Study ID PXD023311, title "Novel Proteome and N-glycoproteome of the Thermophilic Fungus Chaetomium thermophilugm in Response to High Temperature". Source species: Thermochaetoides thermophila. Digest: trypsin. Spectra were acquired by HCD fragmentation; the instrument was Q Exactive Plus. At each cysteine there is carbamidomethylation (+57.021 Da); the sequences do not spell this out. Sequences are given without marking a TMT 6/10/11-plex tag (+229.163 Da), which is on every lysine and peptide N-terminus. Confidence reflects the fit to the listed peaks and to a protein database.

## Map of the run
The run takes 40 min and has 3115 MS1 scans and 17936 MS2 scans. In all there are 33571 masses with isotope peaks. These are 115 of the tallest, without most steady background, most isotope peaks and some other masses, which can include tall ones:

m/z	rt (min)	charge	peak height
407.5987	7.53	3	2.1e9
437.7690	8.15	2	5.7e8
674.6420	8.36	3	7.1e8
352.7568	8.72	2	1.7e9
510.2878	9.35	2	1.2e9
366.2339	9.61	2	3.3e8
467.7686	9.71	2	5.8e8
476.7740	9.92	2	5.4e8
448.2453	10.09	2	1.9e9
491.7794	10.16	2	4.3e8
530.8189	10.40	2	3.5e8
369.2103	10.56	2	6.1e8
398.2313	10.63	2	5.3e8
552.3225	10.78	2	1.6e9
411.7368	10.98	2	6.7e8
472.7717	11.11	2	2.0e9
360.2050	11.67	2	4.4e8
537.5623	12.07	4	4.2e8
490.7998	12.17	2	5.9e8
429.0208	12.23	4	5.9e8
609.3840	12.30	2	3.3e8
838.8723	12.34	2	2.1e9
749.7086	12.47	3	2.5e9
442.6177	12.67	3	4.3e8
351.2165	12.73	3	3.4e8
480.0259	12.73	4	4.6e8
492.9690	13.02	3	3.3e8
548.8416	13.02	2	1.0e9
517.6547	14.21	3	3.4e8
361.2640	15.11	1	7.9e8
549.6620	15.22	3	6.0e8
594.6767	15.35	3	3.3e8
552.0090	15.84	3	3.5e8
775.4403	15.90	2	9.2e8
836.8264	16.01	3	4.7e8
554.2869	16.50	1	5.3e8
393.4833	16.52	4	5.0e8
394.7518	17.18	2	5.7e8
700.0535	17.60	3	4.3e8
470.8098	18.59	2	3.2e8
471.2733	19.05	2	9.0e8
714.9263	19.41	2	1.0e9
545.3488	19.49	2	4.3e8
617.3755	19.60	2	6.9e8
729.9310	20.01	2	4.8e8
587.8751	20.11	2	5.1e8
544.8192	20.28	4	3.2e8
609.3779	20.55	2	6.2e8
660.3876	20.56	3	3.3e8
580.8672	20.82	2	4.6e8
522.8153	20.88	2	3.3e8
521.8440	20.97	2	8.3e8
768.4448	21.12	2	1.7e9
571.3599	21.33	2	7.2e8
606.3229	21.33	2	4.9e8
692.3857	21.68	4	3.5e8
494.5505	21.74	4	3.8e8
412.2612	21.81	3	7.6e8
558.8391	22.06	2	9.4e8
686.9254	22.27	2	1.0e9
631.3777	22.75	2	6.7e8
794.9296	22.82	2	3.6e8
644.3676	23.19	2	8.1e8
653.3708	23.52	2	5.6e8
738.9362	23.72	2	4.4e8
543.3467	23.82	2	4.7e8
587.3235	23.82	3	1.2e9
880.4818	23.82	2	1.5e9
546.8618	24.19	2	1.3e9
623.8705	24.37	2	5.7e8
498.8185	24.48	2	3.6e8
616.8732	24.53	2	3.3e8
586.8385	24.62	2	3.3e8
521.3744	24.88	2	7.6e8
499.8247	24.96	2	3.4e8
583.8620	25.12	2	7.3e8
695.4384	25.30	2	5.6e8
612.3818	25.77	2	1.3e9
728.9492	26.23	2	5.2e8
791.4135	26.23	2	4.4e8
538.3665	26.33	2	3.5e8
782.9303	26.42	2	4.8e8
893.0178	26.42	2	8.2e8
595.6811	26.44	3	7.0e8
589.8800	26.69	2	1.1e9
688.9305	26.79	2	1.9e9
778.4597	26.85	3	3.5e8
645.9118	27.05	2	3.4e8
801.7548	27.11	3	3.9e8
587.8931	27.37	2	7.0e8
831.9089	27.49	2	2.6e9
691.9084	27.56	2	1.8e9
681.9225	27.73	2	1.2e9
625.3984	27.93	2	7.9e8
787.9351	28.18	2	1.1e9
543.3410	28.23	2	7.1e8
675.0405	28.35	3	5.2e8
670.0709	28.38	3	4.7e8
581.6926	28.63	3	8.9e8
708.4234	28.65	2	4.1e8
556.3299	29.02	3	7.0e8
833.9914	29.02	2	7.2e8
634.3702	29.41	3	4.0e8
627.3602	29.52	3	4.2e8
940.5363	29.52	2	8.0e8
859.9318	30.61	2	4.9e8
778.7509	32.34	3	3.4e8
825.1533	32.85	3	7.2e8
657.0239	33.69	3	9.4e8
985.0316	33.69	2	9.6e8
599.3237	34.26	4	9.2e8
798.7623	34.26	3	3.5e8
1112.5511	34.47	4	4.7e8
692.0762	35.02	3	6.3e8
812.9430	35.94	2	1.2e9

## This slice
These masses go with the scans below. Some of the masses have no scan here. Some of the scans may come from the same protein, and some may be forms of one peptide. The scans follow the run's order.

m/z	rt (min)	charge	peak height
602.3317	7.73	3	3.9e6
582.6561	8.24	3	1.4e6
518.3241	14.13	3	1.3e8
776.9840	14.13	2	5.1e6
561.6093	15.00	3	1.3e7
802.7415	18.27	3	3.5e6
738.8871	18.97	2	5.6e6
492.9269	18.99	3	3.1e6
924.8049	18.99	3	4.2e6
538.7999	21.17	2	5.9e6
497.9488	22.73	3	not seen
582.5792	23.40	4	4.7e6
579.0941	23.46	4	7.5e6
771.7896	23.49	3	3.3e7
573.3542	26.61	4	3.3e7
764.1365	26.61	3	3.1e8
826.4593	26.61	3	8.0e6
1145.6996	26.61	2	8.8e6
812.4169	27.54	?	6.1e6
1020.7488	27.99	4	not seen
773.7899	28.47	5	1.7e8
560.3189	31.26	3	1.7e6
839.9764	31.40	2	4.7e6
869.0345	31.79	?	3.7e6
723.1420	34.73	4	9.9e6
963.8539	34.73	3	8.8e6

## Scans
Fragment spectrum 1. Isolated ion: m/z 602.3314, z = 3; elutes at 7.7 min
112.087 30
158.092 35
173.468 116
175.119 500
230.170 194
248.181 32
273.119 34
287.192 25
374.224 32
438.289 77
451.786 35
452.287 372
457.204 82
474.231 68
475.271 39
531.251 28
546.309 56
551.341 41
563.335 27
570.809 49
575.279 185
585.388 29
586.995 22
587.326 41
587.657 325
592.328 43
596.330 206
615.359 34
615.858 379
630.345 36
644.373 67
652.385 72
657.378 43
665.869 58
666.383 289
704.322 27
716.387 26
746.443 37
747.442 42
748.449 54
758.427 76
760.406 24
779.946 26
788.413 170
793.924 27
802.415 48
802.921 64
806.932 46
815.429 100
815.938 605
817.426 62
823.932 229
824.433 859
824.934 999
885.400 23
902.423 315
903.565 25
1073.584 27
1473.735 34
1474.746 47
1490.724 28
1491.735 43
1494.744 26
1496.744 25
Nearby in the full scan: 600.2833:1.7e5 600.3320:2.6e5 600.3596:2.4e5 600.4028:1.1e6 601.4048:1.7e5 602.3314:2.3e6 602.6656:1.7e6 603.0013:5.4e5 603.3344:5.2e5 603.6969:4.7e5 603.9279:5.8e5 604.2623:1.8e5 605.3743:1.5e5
Explained peaks:
y1	175.119
y4	474.231
y5	575.279
y6	704.322
y8	902.423
y9++	630.345
y10++	665.869
y11++	716.387
b1	287.192
b2	374.224
b3	475.271
b4	546.309
b5	903.565
b5++	452.287
b7++	551.341
b8++	615.858
b9++	666.383
b11++	758.427
b12++	815.938
y1-NH3	158.092
y2-NH3	273.119
y4-NH3	457.204
y8-NH3	885.400
b9-H2O++	657.378
b12-H2O++	806.932
precursor-H2O+++	596.330
imm. R-NH3	112.087
tag ion	230.170
Assignment: GSTAKPTETPSDR
Probability: 0.99
From: Bis(5'-adenosyl)-triphosphatase (CTHT_0032930, G0S5H0, Chaetomium thermophilum)

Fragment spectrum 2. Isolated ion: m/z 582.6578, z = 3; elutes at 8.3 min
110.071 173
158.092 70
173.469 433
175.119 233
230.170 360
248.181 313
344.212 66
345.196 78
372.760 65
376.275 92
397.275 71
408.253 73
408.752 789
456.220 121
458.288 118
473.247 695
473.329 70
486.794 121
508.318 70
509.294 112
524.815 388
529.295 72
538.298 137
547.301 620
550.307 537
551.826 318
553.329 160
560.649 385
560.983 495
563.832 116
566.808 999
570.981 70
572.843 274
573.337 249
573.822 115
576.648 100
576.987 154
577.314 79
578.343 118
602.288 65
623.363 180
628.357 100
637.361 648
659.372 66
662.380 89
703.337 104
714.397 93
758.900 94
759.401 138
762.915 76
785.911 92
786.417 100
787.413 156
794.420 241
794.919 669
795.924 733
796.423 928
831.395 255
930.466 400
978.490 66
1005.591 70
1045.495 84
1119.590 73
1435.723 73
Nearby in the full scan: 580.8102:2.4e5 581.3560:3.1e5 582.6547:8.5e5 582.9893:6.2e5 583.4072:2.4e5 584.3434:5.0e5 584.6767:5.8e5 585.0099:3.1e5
Explained peaks:
y1	175.119
y5	473.247
y6	602.288
y7	703.337
y9	831.395
y10	930.466
y11	1045.495
b1	344.212
b3++	408.752
b4++	458.288
b5++	486.794
b7++	572.843
b8++	637.361
b10++	714.397
b12++	786.417
y1-NH3	158.092
y5-NH3	456.220
b7-H2O++	563.832
b8-H2O++	628.357
precursor-H2O+++	576.648
precursor-NH3+++	576.987
tag ion	230.170
Assignment: NKDVGATEPGSGR
Probability: 0.99
From: Uncharacterized protein (CTHT_0071330, G0SFM0, Chaetomium thermophilum)

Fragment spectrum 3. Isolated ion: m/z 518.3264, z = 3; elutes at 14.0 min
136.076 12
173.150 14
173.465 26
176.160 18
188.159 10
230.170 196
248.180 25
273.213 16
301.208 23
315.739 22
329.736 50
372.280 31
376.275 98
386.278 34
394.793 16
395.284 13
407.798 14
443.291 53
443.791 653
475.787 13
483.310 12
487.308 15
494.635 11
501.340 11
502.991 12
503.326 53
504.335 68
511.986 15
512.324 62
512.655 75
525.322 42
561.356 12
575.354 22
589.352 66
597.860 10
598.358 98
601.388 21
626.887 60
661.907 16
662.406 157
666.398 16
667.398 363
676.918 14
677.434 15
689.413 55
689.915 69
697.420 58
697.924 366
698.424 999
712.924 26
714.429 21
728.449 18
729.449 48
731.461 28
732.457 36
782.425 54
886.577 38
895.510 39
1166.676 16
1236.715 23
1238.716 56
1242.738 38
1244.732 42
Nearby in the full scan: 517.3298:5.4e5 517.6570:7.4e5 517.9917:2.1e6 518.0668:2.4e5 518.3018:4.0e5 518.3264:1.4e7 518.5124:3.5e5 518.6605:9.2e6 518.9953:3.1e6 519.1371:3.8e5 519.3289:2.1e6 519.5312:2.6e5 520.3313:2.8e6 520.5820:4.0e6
Explained peaks:
y1	376.275
y2	504.335
y3	667.398
y4	782.425
y5	895.510
y6++	626.887
b1	301.208
b2++	329.736
b3++	386.278
b4	886.577
b4++	443.791
b5++	525.322
b6++	589.352
y2-NH3	487.308
a1	273.213
precursor-H2O+++	512.324
precursor-NH3+++	512.655
imm. Y	136.076
tag ion	230.170
Assignment: AKLDYQK
Probability: 0.99
From: S-adenosylmethionine synthase (CTHT_0009260, G0S098, Chaetomium thermophilum)

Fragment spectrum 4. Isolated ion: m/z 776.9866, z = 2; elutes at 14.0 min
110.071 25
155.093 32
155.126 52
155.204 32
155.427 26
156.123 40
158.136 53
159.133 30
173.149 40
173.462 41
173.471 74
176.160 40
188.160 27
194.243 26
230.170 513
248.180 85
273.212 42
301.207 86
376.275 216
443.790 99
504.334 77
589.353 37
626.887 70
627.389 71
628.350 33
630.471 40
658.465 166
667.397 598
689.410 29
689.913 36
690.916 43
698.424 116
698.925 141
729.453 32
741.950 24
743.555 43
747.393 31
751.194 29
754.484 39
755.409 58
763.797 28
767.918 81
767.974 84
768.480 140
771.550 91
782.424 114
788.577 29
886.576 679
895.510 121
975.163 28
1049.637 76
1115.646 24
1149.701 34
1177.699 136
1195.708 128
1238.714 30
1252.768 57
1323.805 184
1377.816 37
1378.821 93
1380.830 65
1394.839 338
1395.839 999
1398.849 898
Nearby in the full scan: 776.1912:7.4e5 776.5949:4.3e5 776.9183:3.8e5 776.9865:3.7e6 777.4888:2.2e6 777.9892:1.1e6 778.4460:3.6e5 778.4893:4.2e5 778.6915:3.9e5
The same neutral mass as scan 3, at another charge and at about the same time. Recurring here: that scan's b4++, b6++, y1, y2, y3, y4, y5 and y6++.
Explained peaks:
y1	376.275
y2	504.334
y3	667.397
y4	782.424
y5	895.510
y6	1252.768
y6++	626.887
b1	301.207
b2	658.465
b3	771.550
b4	886.576
b4++	443.790
b5	1049.637
b6	1177.699
b6++	589.353
a1	273.212
a2	630.471
a3	743.555
a6	1149.701
precursor-H2O++	767.974
precursor-NH3++	768.480
tag ion	230.170
y6++ iso1	627.389
Assignment: AKLDYQK
Probability: 0.99
From: S-adenosylmethionine synthase (CTHT_0009260, G0S098, Chaetomium thermophilum)

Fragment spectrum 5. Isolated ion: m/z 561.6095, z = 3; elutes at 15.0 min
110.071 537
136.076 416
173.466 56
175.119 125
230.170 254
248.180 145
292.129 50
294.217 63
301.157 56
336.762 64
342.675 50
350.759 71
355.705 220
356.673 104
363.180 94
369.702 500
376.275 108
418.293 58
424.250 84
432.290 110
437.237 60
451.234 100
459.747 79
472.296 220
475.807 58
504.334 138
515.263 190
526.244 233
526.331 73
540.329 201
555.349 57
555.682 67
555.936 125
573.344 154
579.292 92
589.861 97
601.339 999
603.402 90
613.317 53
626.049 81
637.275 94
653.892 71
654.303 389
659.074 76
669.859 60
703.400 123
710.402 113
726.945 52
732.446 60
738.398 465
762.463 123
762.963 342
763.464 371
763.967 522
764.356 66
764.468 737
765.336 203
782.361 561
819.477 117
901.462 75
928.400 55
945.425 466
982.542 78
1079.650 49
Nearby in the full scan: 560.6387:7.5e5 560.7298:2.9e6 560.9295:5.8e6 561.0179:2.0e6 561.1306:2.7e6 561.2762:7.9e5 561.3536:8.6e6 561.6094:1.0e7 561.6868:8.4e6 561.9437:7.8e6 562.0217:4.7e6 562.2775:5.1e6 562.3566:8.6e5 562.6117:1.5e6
Explained peaks:
y1	175.119
y3	363.180
y4	526.244
y5	654.303
y6	782.361
y7	945.425
b2	472.296
b3	601.339
b4	738.398
b4++	369.702
b5	901.462
b5++	451.234
b6++	515.263
b7++	579.292
y5-NH3	637.275
y6-NH3	765.336
y7-NH3	928.400
a3	573.344
a4	710.402
precursor-NH3+++	555.936
internal YQ	292.129
imm. H	110.071
imm. Y	136.076
tag ion	230.170
Assignment: LEEHYQQYGMR
Probability: 0.99
From: Cleavage and polyadenylation specificity factor subunit 5 (CTHT_0025930, G0S693, Chaetomium thermophilum)

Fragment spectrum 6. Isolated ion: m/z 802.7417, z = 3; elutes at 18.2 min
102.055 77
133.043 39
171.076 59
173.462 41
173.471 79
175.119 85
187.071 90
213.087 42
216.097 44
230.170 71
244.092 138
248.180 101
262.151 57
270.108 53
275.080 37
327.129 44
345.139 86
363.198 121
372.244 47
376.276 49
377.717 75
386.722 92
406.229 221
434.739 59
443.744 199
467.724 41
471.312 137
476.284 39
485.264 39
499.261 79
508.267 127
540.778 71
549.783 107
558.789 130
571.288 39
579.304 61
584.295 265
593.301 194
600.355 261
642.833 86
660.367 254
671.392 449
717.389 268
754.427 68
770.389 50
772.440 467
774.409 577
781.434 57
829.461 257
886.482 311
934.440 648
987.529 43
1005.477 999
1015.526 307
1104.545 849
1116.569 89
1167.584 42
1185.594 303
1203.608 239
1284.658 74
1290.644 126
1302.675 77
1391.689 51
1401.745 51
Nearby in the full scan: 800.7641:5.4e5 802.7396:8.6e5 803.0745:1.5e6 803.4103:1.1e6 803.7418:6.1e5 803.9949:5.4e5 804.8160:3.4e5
Explained peaks:
y1	175.119
y2	262.151
y3	363.198
y4	476.284
y6	660.367
y7	717.389
y8	774.409
y9	934.440
y9++	467.724
y10	1005.477
y11	1104.545
y13	1290.644
y14	1391.689
b2	372.244
b3	471.312
b4	600.355
b5	671.392
b6	772.440
b7	829.461
b8	886.482
b9	1015.526
b10	1116.569
b11	1203.608
b12	1302.675
b13	1401.745
y12-H2O++	593.301
b6-H2O	754.427
b11-H2O	1185.594
b12-H2O	1284.658
a9	987.529
internal GE	187.071
internal TGG	216.097
internal GGE	244.092
internal CGG	275.080
internal TGGE	345.139
imm. E	102.055
imm. C(cam)	133.043
tag ion	230.170
Assignment: AAVEATGGETSVVACGGPSLTSR
Probability: 0.99
From: ferric-chelate reductase (NADPH) (CTHT_0039940, G0S8Q2, Chaetomium thermophilum)

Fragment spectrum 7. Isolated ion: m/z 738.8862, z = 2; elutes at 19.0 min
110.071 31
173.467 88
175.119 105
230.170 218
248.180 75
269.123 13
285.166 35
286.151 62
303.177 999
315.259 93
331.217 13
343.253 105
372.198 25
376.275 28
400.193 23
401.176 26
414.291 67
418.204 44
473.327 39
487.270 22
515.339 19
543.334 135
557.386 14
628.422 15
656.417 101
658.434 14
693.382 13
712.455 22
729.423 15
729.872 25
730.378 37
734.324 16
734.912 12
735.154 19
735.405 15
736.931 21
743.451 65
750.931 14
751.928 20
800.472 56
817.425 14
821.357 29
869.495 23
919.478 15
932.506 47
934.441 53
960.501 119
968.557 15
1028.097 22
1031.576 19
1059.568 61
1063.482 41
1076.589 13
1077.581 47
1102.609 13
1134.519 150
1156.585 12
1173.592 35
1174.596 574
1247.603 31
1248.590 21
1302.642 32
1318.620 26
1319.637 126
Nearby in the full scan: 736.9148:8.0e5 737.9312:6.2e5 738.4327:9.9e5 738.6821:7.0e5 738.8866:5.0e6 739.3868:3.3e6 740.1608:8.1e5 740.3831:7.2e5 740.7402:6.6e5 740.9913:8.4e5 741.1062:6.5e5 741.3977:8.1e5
Explained peaks:
y1	175.119
y2	303.177
y3	418.204
y6	734.324
y7	821.357
y8	934.441
y9	1063.482
y10	1134.519
b1	343.253
b2	414.291
b3	543.334
b4	656.417
b5	743.451
b6	800.472
b7	960.501
b8	1059.568
b9	1174.596
y2-H2O	285.166
y2-NH3	286.151
y3-H2O	400.193
y3-NH3	401.176
b9-H2O	1156.585
a1	315.259
a3	515.339
a4	628.422
a7	932.506
a8	1031.576
precursor-NH3++	730.378
tag ion	230.170
Assignment: IAELSGCVN[Deamidated]QR
Probability: 0.99
From: Aminopeptidase-like protein (CTHT_0065300, G0SG74, Chaetomium thermophilum)

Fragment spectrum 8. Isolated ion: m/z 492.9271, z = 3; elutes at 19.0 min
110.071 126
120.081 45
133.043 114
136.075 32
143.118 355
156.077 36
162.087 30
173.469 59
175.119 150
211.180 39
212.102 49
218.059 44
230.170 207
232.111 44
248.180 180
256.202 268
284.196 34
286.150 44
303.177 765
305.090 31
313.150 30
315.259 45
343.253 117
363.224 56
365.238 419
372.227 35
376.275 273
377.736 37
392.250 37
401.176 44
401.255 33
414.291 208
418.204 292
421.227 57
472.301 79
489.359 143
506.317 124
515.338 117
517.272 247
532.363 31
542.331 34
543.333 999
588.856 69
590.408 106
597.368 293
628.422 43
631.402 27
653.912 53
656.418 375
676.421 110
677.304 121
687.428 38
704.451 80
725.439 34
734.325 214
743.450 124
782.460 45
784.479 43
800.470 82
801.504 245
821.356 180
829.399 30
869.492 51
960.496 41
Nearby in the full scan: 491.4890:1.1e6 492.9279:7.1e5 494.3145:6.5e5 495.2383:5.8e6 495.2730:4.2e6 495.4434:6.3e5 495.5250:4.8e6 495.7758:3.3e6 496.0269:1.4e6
Same neutral mass as scan 7, in a different charge state and at about the same time. Recurring here: that scan's b5, b6, b7, y1, y2, y3, y6 and y7.
Explained peaks:
y1	175.119
y2	303.177
y3	418.204
y4	517.272
y5	677.304
y6	734.325
y7	821.356
b1	343.253
b2	414.291
b3	543.333
b4	656.418
b5	743.450
b6	800.470
b7	960.496
y2-NH3	286.150
y3-NH3	401.176
b5-H2O	725.439
b6-H2O	782.460
a1	315.259
a3	515.338
a4	628.422
internal GC	218.059
internal SGC	305.090
imm. C(cam)	133.043
tag ion	230.170
Assignment: IAELSGCVN[Deamidated]QR
Probability: 0.99
From: Aminopeptidase-like protein (CTHT_0065300, G0SG74, Chaetomium thermophilum)

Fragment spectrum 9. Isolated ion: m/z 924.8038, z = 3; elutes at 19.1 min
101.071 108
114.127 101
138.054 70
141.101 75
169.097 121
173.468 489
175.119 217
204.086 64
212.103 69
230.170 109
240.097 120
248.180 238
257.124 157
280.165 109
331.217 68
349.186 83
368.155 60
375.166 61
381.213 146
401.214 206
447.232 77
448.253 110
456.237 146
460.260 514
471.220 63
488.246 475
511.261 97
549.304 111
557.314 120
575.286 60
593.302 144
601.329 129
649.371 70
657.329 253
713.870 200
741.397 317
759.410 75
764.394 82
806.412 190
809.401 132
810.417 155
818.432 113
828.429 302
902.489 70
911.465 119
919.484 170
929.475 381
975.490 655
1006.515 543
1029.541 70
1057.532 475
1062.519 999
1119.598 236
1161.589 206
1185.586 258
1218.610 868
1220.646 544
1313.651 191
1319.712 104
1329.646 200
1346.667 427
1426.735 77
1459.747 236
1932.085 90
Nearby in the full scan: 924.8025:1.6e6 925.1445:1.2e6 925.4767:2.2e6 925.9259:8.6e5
Explained peaks:
y1	175.119
y3	401.214
y4	488.246
y5	601.329
y6	764.394
y8	975.490
y9	1062.519
y10	1161.589
y11	1218.610
y12	1346.667
y13	1459.747
b1	331.217
b2	460.260
b3	557.314
b5	741.397
b6	828.429
b7	929.475
b8	1057.532
b9	1185.586
b10	1313.651
b11	1426.735
y4-NH3	471.220
y12-NH3	1329.646
b6-H2O	810.417
b7-H2O	911.465
a8	1029.541
internal PN	212.103
internal QQ	257.124
internal PNY	375.166
imm. Q	101.071
tag ion	230.170
Assignment: TEPPSSTQQQLQGVSPNYISPER
Probability: 0.99
From: non-specific serine/threonine protein kinase (CTHT_0023350, G0S4S4, Chaetomium thermophilum)

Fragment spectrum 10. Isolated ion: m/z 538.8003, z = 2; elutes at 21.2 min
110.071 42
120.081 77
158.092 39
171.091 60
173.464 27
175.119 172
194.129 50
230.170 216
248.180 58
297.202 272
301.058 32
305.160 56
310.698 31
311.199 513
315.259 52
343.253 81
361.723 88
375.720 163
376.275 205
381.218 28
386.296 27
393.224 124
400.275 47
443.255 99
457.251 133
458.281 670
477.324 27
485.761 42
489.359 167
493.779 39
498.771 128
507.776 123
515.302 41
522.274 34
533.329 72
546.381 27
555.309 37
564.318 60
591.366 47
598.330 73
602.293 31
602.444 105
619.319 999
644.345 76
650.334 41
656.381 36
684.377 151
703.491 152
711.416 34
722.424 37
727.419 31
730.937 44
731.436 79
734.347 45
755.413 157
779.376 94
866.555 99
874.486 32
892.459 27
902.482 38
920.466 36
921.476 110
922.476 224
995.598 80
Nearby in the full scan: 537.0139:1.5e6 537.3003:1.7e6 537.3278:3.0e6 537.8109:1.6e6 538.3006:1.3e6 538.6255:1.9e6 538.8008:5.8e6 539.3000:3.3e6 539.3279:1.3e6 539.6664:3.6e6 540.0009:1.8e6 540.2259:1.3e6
Explained peaks:
y1	175.119
y3	393.224
y5	619.319
y6	734.347
b1	343.253
b2	458.281
b4	684.377
b5	755.413
b6	902.482
y1-NH3	158.092
y2-NH3	305.160
y5-NH3	602.293
a1	315.259
a4	656.381
a5	727.419
a6	874.486
imm. F	120.081
tag ion	230.170
Assignment: IDPEAFR
Probability: 0.99
From: NmrA-like domain-containing protein (CTHT_0019960, G0S375, Chaetomium thermophilum)

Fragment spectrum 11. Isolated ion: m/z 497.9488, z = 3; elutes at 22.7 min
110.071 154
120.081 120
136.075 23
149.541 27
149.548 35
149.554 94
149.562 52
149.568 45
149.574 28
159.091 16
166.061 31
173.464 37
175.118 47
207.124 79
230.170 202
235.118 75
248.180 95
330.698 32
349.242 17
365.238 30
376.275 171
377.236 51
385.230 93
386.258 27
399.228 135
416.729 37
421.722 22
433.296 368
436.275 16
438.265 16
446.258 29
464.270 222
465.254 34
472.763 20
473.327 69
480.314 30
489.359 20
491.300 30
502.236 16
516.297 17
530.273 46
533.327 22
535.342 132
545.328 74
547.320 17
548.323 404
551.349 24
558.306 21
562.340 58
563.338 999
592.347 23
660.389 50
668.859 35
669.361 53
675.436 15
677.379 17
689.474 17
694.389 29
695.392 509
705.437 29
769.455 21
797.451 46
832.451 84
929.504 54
Explained peaks:
y1	376.275
y2	433.296
y3	548.323
y4	695.392
y5	832.451
y5++	416.729
y6	929.504
y6++	465.254
y8++	558.306
b1	377.236
b2	464.270
b3	563.338
b4	660.389
b5	797.451
b5++	399.228
b6++	472.763
b7++	530.273
y4-H2O	677.379
b2-H2O	446.258
b3-H2O	545.328
a1	349.242
a2	436.275
a3	535.342
a5	769.455
internal PH-CO	207.124
internal PH	235.118
imm. H	110.071
imm. F	120.081
tag ion	230.170
Assignment: FSVPHFDGK
Probability: 0.99
From: NmrA-like domain-containing protein (CTHT_0019960, G0S375, Chaetomium thermophilum)

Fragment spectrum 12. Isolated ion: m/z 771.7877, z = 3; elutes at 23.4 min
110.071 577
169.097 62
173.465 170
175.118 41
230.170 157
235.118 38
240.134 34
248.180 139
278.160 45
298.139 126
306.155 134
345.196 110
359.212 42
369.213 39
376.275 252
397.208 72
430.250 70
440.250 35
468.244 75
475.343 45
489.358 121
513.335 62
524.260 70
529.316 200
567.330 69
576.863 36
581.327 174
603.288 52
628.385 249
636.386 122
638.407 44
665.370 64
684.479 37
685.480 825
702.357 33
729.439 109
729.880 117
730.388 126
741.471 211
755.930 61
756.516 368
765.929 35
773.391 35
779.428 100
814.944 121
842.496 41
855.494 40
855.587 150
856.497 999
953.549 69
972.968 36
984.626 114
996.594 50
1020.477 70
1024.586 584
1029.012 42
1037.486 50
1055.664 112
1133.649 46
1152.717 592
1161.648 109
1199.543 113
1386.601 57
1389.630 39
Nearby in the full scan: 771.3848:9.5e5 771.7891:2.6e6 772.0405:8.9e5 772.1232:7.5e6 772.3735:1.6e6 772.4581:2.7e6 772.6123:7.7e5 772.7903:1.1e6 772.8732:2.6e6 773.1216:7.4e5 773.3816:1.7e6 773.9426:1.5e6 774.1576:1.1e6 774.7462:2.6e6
Explained peaks:
y1	376.275
y2	489.358
y4	685.480
y5	756.516
y6	855.587
y7	984.626
y8	1055.664
y9	1152.717
y9++	576.863
y12++	729.439
b1	359.212
b2	430.250
b3	529.316
b4	628.385
b5	741.471
b6	856.497
b7	953.549
b8	1024.586
b9	1161.648
b9++	581.327
b11++	665.370
b13++	779.428
b14++	814.944
y10-H2O++	636.386
a8	996.594
a9	1133.649
internal PA	169.097
internal HP	235.118
internal PAE	298.139
internal PAH	306.155
internal IDPA	397.208
internal PAEVA	468.244
internal PAHPAE	603.288
imm. H	110.071
tag ion	230.170
Assignment: EAVVIDPAHPAEVAPVLK
Probability: 0.99
From: hydroxyacylglutathione hydrolase (CTHT_0066070, G0SGE8, Chaetomium thermophilum)

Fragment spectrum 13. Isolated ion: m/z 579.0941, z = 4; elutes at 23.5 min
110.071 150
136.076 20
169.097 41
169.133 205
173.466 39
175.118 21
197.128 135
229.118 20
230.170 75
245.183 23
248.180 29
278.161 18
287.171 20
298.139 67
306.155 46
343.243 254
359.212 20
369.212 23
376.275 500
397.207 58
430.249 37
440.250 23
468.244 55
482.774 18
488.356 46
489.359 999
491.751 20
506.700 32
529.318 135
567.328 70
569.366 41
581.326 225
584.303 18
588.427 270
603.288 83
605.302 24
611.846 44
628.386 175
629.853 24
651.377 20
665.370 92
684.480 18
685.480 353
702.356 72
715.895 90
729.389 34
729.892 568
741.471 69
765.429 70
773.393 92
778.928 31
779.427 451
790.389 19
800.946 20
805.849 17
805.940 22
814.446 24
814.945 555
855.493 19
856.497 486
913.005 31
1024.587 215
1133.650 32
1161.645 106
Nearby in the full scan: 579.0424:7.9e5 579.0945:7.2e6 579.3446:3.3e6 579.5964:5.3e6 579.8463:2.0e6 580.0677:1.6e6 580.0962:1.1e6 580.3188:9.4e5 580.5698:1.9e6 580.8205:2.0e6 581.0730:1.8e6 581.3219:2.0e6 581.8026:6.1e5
The same neutral mass as scan 12, in a different charge state and at about the same time. Shared peaks include that scan's b9, b9++, b11++, b13++, b14++, y1, y2 and y4.
Explained peaks:
y1	376.275
y2	489.359
y2++	245.183
y3	588.427
y4	685.480
y4++	343.243
b1	359.212
b2	430.249
b3	529.318
b4	628.386
b5	741.471
b6	856.497
b8	1024.587
b9	1161.645
b9++	581.326
b10++	629.853
b11++	665.370
b12++	729.892
b13++	779.427
b14++	814.945
b16++	913.005
b14-H2O++	805.940
a9	1133.650
internal PA	169.097
internal PV-CO	169.133
internal PV	197.128
internal ID	229.118
internal PAE	298.139
internal PAH	306.155
internal IDPA	397.207
internal PAEVA	468.244
internal PAHPAE	603.288
imm. H	110.071
tag ion	230.170
Assignment: EAVVIDPAHPAEVAPVLK
Probability: 0.99
From: hydroxyacylglutathione hydrolase (CTHT_0066070, G0SGE8, Chaetomium thermophilum)

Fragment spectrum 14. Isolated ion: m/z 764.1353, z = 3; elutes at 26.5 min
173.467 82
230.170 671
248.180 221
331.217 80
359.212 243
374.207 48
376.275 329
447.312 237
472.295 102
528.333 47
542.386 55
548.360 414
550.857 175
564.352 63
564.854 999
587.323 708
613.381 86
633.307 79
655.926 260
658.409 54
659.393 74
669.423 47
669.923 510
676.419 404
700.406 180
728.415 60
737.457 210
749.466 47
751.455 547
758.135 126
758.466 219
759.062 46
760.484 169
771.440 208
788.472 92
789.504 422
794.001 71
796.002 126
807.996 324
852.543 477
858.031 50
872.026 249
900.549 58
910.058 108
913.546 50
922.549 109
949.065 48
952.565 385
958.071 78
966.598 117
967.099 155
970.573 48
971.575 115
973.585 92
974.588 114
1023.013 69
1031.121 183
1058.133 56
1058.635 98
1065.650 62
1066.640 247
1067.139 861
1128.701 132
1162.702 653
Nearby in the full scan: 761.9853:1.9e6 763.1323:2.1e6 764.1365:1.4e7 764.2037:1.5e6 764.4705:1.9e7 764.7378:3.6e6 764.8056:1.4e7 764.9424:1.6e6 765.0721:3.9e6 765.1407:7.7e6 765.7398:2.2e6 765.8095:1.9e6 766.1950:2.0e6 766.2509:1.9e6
Explained peaks:
y1	376.275
y2	447.312
y3	548.360
y4	676.419
y5	789.504
y6	952.565
y7	1065.650
y8	1162.702
y9++	760.484
y10++	796.002
y11++	852.543
y12++	910.058
y13++	966.598
b1	359.212
b2	472.295
b3	587.323
b4	700.406
b5	771.440
b6	1128.701
b6++	564.854
b7++	613.381
b8++	669.923
b9++	751.455
b10++	807.996
b11++	872.026
b12++	922.549
b13++	958.071
y4-H2O	658.409
y4-NH3	659.393
b12-H2O++	913.546
b13-H2O++	949.065
a1	331.217
precursor-H2O+++	758.135
precursor-NH3+++	758.466
internal PIY	374.207
internal LAK	542.386
tag ion	230.170
y13++ iso1	967.099
Assignment: ELDLAKPIYLQTAK
Probability: 0.99
From: S-adenosylmethionine synthase (CTHT_0009260, G0S098, Chaetomium thermophilum)

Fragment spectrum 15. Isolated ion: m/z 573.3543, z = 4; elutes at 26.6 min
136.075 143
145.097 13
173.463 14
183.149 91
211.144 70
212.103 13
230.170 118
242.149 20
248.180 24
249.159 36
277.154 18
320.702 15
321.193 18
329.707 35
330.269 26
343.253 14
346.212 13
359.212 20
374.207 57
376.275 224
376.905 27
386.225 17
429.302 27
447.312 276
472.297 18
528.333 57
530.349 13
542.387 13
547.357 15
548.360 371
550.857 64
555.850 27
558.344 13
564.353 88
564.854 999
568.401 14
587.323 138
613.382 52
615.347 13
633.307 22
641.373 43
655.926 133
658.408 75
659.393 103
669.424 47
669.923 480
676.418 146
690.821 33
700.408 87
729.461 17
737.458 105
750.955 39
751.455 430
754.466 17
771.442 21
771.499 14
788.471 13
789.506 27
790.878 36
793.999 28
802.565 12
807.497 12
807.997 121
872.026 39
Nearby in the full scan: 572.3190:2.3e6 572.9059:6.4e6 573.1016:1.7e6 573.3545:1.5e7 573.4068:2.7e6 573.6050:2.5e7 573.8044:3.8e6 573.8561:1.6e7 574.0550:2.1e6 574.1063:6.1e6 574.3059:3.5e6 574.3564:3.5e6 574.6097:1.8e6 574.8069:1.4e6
Same neutral mass as scan 14, in a different charge state and at about the same time. The peaks in common include scan 14's b9++, b10++, b11++, y1, y2, y3, y4 and y5.
Explained peaks:
y1	376.275
y2	447.312
y3	548.360
y4	676.418
y5	789.506
b1	359.212
b2	472.297
b3	587.323
b4	700.408
b5	771.442
b6++	564.854
b7++	613.382
b8++	669.923
b9++	751.455
b10++	807.997
b11++	872.026
y2-H2O	429.302
y3-H2O	530.349
y4-H2O	658.408
y4-NH3	659.393
y4-H2O++	329.707
y5-H2O	771.499
b6-H2O++	555.850
internal PI-CO	183.149
internal PI	211.144
internal LQ	242.149
internal IY-CO	249.159
internal IY	277.154
internal PIY	374.207
internal LAK	542.387
internal KPI	568.401
internal PIYLQ	615.347
imm. Y	136.075
tag ion	230.170
Assignment: ELDLAKPIYLQTAK
Probability: 0.99
From: S-adenosylmethionine synthase (CTHT_0009260, G0S098, Chaetomium thermophilum)

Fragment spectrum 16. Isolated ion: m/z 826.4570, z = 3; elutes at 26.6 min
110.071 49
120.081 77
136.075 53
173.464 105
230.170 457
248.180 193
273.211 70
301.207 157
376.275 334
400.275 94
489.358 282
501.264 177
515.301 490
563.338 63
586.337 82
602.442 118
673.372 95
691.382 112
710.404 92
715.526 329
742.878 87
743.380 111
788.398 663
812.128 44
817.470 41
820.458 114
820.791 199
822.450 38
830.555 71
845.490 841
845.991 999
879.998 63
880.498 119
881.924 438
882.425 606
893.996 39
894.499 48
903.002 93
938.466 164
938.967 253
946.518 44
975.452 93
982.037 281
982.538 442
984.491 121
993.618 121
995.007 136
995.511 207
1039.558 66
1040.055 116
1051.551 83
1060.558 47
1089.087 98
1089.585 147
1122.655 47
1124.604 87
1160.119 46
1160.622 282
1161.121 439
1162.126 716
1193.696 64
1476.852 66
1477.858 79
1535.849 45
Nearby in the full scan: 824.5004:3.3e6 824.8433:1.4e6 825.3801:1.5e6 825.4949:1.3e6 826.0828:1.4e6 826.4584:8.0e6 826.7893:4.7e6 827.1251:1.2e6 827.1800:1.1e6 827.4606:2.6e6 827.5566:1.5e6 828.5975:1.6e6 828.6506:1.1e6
Explained peaks:
y1	376.275
y2	489.358
y3	602.442
y4	715.526
y5	830.555
y6	993.618
y7	1122.655
y8	1193.696
y11	1476.852
y13++	845.490
y14++	903.002
y15++	946.518
y16++	982.037
y17++	1039.558
y18++	1089.087
b1	301.207
b2	400.275
b3	515.301
b4	586.337
b5	673.372
b6	788.398
b8++	501.264
b13++	742.878
b15++	881.924
b16++	938.466
b17++	995.007
b18++	1051.551
y14-H2O++	893.996
b8-NH3	984.491
a1	273.211
precursor-H2O+++	820.458
imm. Y	136.075
tag ion	230.170
b13++ iso1	743.380
precursor-H2O+++ iso1	820.791
y13++ iso1	845.991
b15++ iso1	882.425
y14-H2O++ iso1	894.499
b16++ iso1	938.967
y16++ iso1	982.538
b17++ iso1	995.511
y17++ iso1	1040.055
y18++ iso1	1089.585
y11 iso1	1477.858
Assignment: AVDASN[Deamidated]GRPSVAEYDLILK
Probability: 0.99
From: Eukaryotic translation initiation factor 3 subunit E (INT6, G0S383, Chaetomium thermophilum)

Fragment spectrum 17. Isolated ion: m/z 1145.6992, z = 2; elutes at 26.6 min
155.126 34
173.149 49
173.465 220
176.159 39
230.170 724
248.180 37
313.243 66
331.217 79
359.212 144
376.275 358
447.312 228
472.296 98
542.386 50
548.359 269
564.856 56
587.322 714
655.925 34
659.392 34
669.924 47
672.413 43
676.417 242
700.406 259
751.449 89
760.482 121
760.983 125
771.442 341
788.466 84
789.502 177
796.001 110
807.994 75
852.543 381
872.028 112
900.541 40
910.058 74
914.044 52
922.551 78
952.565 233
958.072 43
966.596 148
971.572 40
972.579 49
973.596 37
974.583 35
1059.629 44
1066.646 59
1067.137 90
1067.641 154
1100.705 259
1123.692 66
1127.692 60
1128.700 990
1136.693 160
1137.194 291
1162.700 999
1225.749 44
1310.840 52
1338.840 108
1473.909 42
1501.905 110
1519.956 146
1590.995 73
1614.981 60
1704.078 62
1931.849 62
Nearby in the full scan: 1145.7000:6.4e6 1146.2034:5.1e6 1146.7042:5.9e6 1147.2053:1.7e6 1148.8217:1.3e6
The same neutral mass as scan 14, at another charge and at about the same time. Recurring here: scan 14's y5, y6, y8, y9++, y10++, y11++, y12++ and y13++.
Explained peaks:
y1	376.275
y2	447.312
y3	548.359
y4	676.417
y5	789.502
y6	952.565
y8	1162.700
y9	1519.956
y9++	760.482
y10	1590.995
y10++	796.001
y11	1704.078
y11++	852.543
y12++	910.058
y13++	966.596
b1	359.212
b2	472.296
b3	587.322
b4	700.406
b5	771.442
b6	1128.700
b7	1225.749
b8	1338.840
b8++	669.924
b9	1501.905
b9++	751.449
b10	1614.981
b10++	807.994
b11++	872.028
b12++	922.551
b13++	958.072
y4-NH3	659.392
b12-NH3++	914.044
a1	331.217
a4	672.413
a6	1100.705
a8	1310.840
a9	1473.909
precursor-H2O++	1136.693
precursor-NH3++	1137.194
internal LAK	542.386
tag ion	230.170
y9++ iso1	760.983
Assignment: ELDLAKPIYLQTAK
Probability: 0.99
From: S-adenosylmethionine synthase (CTHT_0009260, G0S098, Chaetomium thermophilum)

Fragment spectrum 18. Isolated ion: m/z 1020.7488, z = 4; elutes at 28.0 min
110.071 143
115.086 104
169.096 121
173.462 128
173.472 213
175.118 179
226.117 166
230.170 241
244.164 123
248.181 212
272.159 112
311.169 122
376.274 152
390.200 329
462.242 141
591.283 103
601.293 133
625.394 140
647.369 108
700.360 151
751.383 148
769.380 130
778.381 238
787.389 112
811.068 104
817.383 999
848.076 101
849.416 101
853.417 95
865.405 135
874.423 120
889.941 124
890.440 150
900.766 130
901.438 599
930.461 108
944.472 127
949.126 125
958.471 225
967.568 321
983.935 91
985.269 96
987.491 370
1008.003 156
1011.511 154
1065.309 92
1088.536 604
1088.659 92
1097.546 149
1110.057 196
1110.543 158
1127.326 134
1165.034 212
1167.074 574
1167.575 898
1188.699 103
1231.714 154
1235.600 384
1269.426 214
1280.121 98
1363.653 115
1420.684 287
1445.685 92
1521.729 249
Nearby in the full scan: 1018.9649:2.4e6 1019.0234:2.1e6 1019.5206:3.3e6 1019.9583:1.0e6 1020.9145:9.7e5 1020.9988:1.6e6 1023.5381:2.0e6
Explained peaks:
y1	175.118
y3	462.242
y4	591.283
y6	817.383
y7	930.461
y8	987.491
y9	1088.536
y10	1235.600
y11	1363.653
y12	1420.684
y13	1521.729
b1	390.200
b4	601.293
b5	700.360
b6	787.389
b7	901.438
b9	1097.546
b12	1445.685
b15++	889.941
b16++	958.471
b17++	1008.003
b19++	1110.057
b20++	1167.074
b20+++	778.381
b22+++	853.417
y15-NH3++	865.405
b6-H2O	769.380
internal PQ	226.117
internal TGL	272.159
internal NPV	311.169
imm. H	110.071
tag ion	230.170
b15++ iso1	890.440
b20++ iso1	1167.575
Assignment: CPGGVSNPVNFSHPVHVGFNPQTGQFTGLPEEWTR isolated at M+1
Probability: 0.55
Other contenders: CPGGVSNPVNFSHPVHVGFNPQ[Deamidated]TGQFTGLPEEWTR [0.20]; CPGGVSNPVNFSHPVHVGFN[Deamidated]PQTGQFTGLPEEWTR [0.15]; another sequence or form [0.10]
From: non-specific serine/threonine protein kinase (CTHT_0023350, G0S4S4, Chaetomium thermophilum)

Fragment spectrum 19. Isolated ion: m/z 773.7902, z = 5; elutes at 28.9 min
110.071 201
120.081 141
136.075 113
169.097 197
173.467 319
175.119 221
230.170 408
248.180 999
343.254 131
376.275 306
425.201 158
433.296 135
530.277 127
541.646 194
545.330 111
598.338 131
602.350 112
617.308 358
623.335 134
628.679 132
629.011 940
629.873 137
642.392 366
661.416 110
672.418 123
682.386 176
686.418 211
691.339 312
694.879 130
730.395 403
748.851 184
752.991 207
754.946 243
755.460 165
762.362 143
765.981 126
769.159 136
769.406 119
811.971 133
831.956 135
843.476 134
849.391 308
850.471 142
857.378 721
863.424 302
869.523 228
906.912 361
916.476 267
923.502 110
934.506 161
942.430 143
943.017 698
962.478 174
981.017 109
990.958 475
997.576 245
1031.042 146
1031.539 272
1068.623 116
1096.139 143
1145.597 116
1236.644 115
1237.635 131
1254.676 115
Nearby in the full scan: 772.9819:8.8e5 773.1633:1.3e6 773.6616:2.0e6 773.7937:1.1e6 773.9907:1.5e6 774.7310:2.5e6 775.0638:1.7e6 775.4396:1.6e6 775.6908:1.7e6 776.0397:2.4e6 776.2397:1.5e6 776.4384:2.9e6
Explained peaks: no ion series assigned
Assignment: no reliable match

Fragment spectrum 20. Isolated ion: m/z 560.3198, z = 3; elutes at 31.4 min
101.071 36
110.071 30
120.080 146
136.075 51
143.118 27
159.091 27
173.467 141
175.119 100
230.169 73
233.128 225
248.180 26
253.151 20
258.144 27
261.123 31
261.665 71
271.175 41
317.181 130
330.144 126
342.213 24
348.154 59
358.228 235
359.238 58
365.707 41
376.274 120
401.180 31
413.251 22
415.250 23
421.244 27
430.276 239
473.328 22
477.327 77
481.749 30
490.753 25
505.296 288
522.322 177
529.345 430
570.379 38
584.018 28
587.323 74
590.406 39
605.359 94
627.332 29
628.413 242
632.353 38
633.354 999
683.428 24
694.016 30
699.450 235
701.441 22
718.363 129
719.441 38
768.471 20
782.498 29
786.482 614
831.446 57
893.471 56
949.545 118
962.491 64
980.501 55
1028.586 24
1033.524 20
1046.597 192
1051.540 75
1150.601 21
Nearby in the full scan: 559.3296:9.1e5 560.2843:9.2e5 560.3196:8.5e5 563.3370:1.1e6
Explained peaks:
y1	175.119
y3	359.238
y4	430.276
y5	529.345
y6	628.413
y7	699.450
y8	786.482
y9	949.545
y10	1046.597
b1	358.228
b2	505.296
b3	633.354
b5	893.471
b6	980.501
b7	1051.540
b8	1150.601
y2-NH3	271.175
y3-NH3	342.213
y4-NH3	413.251
y8-H2O	768.471
y10-H2O	1028.586
b6-H2O	962.491
b7-H2O	1033.524
a3	605.359
internal PY-CO	233.128
internal SAV	258.144
internal PY	261.123
internal PYS-H2O	330.144
internal PYS	348.154
imm. Q	101.071
imm. F	120.080
imm. Y	136.075
tag ion	230.169
Assignment: QFQPYSAVVAALR
Probability: 0.99
From: Uncharacterized protein (CTHT_0032500, G0S574, Chaetomium thermophilum)

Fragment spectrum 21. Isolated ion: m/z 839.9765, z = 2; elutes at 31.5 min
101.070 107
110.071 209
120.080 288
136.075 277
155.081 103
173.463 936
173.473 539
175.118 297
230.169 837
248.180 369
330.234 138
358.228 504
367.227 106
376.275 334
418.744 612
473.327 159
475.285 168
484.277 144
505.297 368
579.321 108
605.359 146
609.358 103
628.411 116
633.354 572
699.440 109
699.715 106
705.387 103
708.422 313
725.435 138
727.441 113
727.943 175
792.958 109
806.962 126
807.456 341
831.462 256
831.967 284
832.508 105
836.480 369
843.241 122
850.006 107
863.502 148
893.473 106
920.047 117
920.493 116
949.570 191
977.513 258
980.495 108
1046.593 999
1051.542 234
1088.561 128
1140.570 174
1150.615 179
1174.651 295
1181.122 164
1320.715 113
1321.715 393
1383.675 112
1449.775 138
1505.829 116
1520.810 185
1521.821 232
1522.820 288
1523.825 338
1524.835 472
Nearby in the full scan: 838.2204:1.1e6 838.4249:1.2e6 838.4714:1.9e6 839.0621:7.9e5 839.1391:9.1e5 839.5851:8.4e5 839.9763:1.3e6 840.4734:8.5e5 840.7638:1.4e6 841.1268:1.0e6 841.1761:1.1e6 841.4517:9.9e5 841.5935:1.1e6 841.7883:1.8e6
The same neutral mass as scan 20, in a different charge state and at about the same time. Shared peaks include scan 20's b5, b6, b7, b8, y1, y6, y7 and y10.
Explained peaks:
y1	175.118
y6	628.411
y7	699.440
y9++	475.285
y10	1046.593
y11	1174.651
y12	1321.715
b1	358.228
b2	505.297
b3	633.354
b5	893.473
b6	980.495
b7	1051.542
b8	1150.615
b10	1320.715
y11-NH3++	579.321
a1	330.234
a3	605.359
precursor-NH3++	831.462
imm. Q	101.070
imm. F	120.080
imm. Y	136.075
tag ion	230.169
precursor-NH3++ iso1	831.967
Assignment: QFQPYSAVVAALR
Probability: 0.99
From: Uncharacterized protein (CTHT_0032500, G0S574, Chaetomium thermophilum)

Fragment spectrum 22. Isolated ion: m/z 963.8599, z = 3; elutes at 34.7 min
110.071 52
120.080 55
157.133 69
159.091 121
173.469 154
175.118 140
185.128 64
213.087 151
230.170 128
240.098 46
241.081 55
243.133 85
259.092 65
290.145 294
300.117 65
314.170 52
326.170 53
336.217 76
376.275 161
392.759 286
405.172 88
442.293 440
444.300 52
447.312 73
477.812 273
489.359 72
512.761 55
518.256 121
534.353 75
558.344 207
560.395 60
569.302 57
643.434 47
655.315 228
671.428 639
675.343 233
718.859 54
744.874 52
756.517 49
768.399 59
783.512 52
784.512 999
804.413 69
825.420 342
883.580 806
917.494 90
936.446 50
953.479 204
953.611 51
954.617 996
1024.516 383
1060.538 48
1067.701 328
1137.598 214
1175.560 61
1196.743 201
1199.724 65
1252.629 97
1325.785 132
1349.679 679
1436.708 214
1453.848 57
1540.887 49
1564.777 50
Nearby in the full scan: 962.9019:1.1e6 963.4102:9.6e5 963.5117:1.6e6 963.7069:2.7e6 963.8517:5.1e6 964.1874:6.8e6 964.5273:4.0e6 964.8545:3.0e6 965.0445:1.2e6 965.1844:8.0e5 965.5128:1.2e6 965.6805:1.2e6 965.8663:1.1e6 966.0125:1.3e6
Explained peaks:
y1	175.118
y2	290.145
y3	405.172
y4	518.256
y5	655.315
y6	768.399
y7	825.420
y8	953.479
y9	1024.516
y9++	512.761
y10	1137.598
y10++	569.302
y11	1252.629
y12	1349.679
y12++	675.343
y13	1436.708
y13++	718.859
y14	1564.777
b2	444.300
b3	558.344
b4	671.428
b5	784.512
b6	883.580
b7	954.617
b8	1067.701
b9	1196.743
b10	1325.785
b11	1453.848
b12	1540.887
y8-NH3	936.446
a4	643.434
a5	756.517
internal AI-CO	157.133
internal AI	185.128
internal PD	213.087
internal EE-H2O	241.081
internal IE	243.133
internal EE	259.092
internal SPD	300.117
internal AIE	314.170
internal PDI	326.170
imm. H	110.071
tag ion	230.170
Assignment: TLNLLVAIEEQSPDIAQGLHLDDR
Probability: 0.90
From: S-adenosylmethionine synthase (CTHT_0009260, G0S098, Chaetomium thermophilum)

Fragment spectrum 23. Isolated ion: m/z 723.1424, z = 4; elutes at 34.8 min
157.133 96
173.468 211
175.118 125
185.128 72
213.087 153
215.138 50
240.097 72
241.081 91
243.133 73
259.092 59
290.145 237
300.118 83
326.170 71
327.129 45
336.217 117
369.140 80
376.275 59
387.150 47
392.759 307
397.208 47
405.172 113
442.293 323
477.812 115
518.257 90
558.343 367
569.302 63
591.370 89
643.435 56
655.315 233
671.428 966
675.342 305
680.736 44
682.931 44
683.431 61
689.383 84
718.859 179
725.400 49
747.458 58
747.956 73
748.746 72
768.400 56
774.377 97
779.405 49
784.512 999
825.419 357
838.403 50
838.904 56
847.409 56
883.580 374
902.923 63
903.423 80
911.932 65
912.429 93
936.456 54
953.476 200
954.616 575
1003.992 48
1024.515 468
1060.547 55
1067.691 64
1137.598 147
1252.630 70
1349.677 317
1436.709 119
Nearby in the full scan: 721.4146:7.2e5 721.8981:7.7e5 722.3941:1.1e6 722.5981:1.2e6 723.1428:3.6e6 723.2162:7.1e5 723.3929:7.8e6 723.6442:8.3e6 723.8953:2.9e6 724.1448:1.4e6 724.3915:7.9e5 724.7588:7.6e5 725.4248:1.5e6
The same neutral mass as scan 22, at another charge and at about the same time. Recurring here: that scan's y9, y10, y10++, y11, y12, y12++, y13 and y13++.
Explained peaks:
y1	175.118
y2	290.145
y3	405.172
y4	518.257
y5	655.315
y6	768.400
y7	825.419
y8	953.476
y9	1024.515
y10	1137.598
y10++	569.302
y11	1252.630
y12	1349.677
y12++	675.342
y13	1436.709
y13++	718.859
y15++	847.409
y16++	911.932
y18++	1003.992
b3	558.343
b4	671.428
b5	784.512
b6	883.580
b7	954.616
b8	1067.691
y8-NH3	936.456
y14-NH3++	774.377
y15-H2O++	838.403
y16-H2O++	902.923
y16-NH3++	903.423
a4	643.435
internal AI-CO	157.133
internal AI	185.128
internal PD	213.087
internal IE-CO	215.138
internal EE-H2O	241.081
internal IE	243.133
internal EE	259.092
internal SPD	300.118
internal PDI	326.170
internal EEQ-H2O	369.140
internal EEQ	387.150
internal PDIA	397.208
y15-H2O++ iso1	838.904
y16++ iso1	912.429
Assignment: TLNLLVAIEEQSPDIAQGLHLDDR
Probability: 0.99
From: S-adenosylmethionine synthase (CTHT_0009260, G0S098, Chaetomium thermophilum)

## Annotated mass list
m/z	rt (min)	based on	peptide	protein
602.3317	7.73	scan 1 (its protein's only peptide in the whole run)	GSTAKPTETPSDR	Bis(5'-adenosyl)-triphosphatase (G0S5H0) (rests on one peptide)
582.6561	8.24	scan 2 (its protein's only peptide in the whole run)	NKDVGATEPGSGR	Uncharacterized protein (G0SFM0) (rests on one peptide)
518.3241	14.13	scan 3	AKLDYQK	S-adenosylmethionine synthase (G0S098)
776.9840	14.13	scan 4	AKLDYQK	S-adenosylmethionine synthase (G0S098)
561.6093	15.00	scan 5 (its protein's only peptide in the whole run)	LEEHYQQYGMR	Cleavage and polyadenylation specificity factor subunit 5 (G0S693) (rests on one peptide)
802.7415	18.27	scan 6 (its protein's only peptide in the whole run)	AAVEATGGETSVVACGGPSLTSR	ferric-chelate reductase (NADPH) (G0S8Q2) (rests on one peptide)
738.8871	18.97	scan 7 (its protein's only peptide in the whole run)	IAELSGCVN[Deamidated]QR	Aminopeptidase-like protein (G0SG74) (rests on one peptide)
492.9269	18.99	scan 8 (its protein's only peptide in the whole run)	IAELSGCVN[Deamidated]QR	Aminopeptidase-like protein (G0SG74) (rests on one peptide)
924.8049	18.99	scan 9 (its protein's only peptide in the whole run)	TEPPSSTQQQLQGVSPNYISPER	non-specific serine/threonine protein kinase (G0S4S4) (rests on one peptide)
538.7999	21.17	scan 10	IDPEAFR	NmrA-like domain-containing protein (G0S375)
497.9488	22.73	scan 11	FSVPHFDGK	NmrA-like domain-containing protein (G0S375)
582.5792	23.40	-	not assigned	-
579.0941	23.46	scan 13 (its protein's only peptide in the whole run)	EAVVIDPAHPAEVAPVLK	hydroxyacylglutathione hydrolase (G0SGE8) (rests on one peptide)
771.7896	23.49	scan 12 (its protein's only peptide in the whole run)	EAVVIDPAHPAEVAPVLK	hydroxyacylglutathione hydrolase (G0SGE8) (rests on one peptide)
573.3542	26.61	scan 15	ELDLAKPIYLQTAK	S-adenosylmethionine synthase (G0S098)
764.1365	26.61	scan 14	ELDLAKPIYLQTAK	S-adenosylmethionine synthase (G0S098)
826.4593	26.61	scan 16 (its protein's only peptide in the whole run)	AVDASN[Deamidated]GRPSVAEYDLILK	INT6 (rests on one peptide)
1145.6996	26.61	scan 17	ELDLAKPIYLQTAK	S-adenosylmethionine synthase (G0S098)
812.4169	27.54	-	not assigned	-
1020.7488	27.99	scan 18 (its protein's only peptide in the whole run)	CPGGVSNPVNFSHPVHVGFNPQTGQFTGLPEEWTR isolated at M+1 (modification uncertain)	non-specific serine/threonine protein kinase (G0S4S4) (rests on one peptide)
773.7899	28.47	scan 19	not assigned	-
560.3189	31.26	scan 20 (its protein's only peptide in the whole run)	QFQPYSAVVAALR	Uncharacterized protein (G0S574) (rests on one peptide)
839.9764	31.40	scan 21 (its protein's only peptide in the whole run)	QFQPYSAVVAALR	Uncharacterized protein (G0S574) (rests on one peptide)
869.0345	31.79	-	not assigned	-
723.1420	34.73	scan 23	TLNLLVAIEEQSPDIAQGLHLDDR	S-adenosylmethionine synthase (G0S098)
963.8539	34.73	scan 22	TLNLLVAIEEQSPDIAQGLHLDDR	S-adenosylmethionine synthase (G0S098)

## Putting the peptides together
- Scans 3, 4, 14, 15, 17, 22 and 23: 3 peptides of S-adenosylmethionine synthase (CTHT_0009260, G0S098, Chaetomium thermophilum). These scans cover residues 78-84, 106-129 and 366-379 of its 399 residues.
- Scans 9 and 18: 2 peptides of non-specific serine/threonine protein kinase (CTHT_0023350, G0S4S4, Chaetomium thermophilum). These scans cover residues 186-220 and 311-333 of its 842 residues.
- Scans 10 and 11: 2 peptides of NmrA-like domain-containing protein (CTHT_0019960, G0S375, Chaetomium thermophilum). These scans cover residues 132-140 and 259-265 of its 327 residues.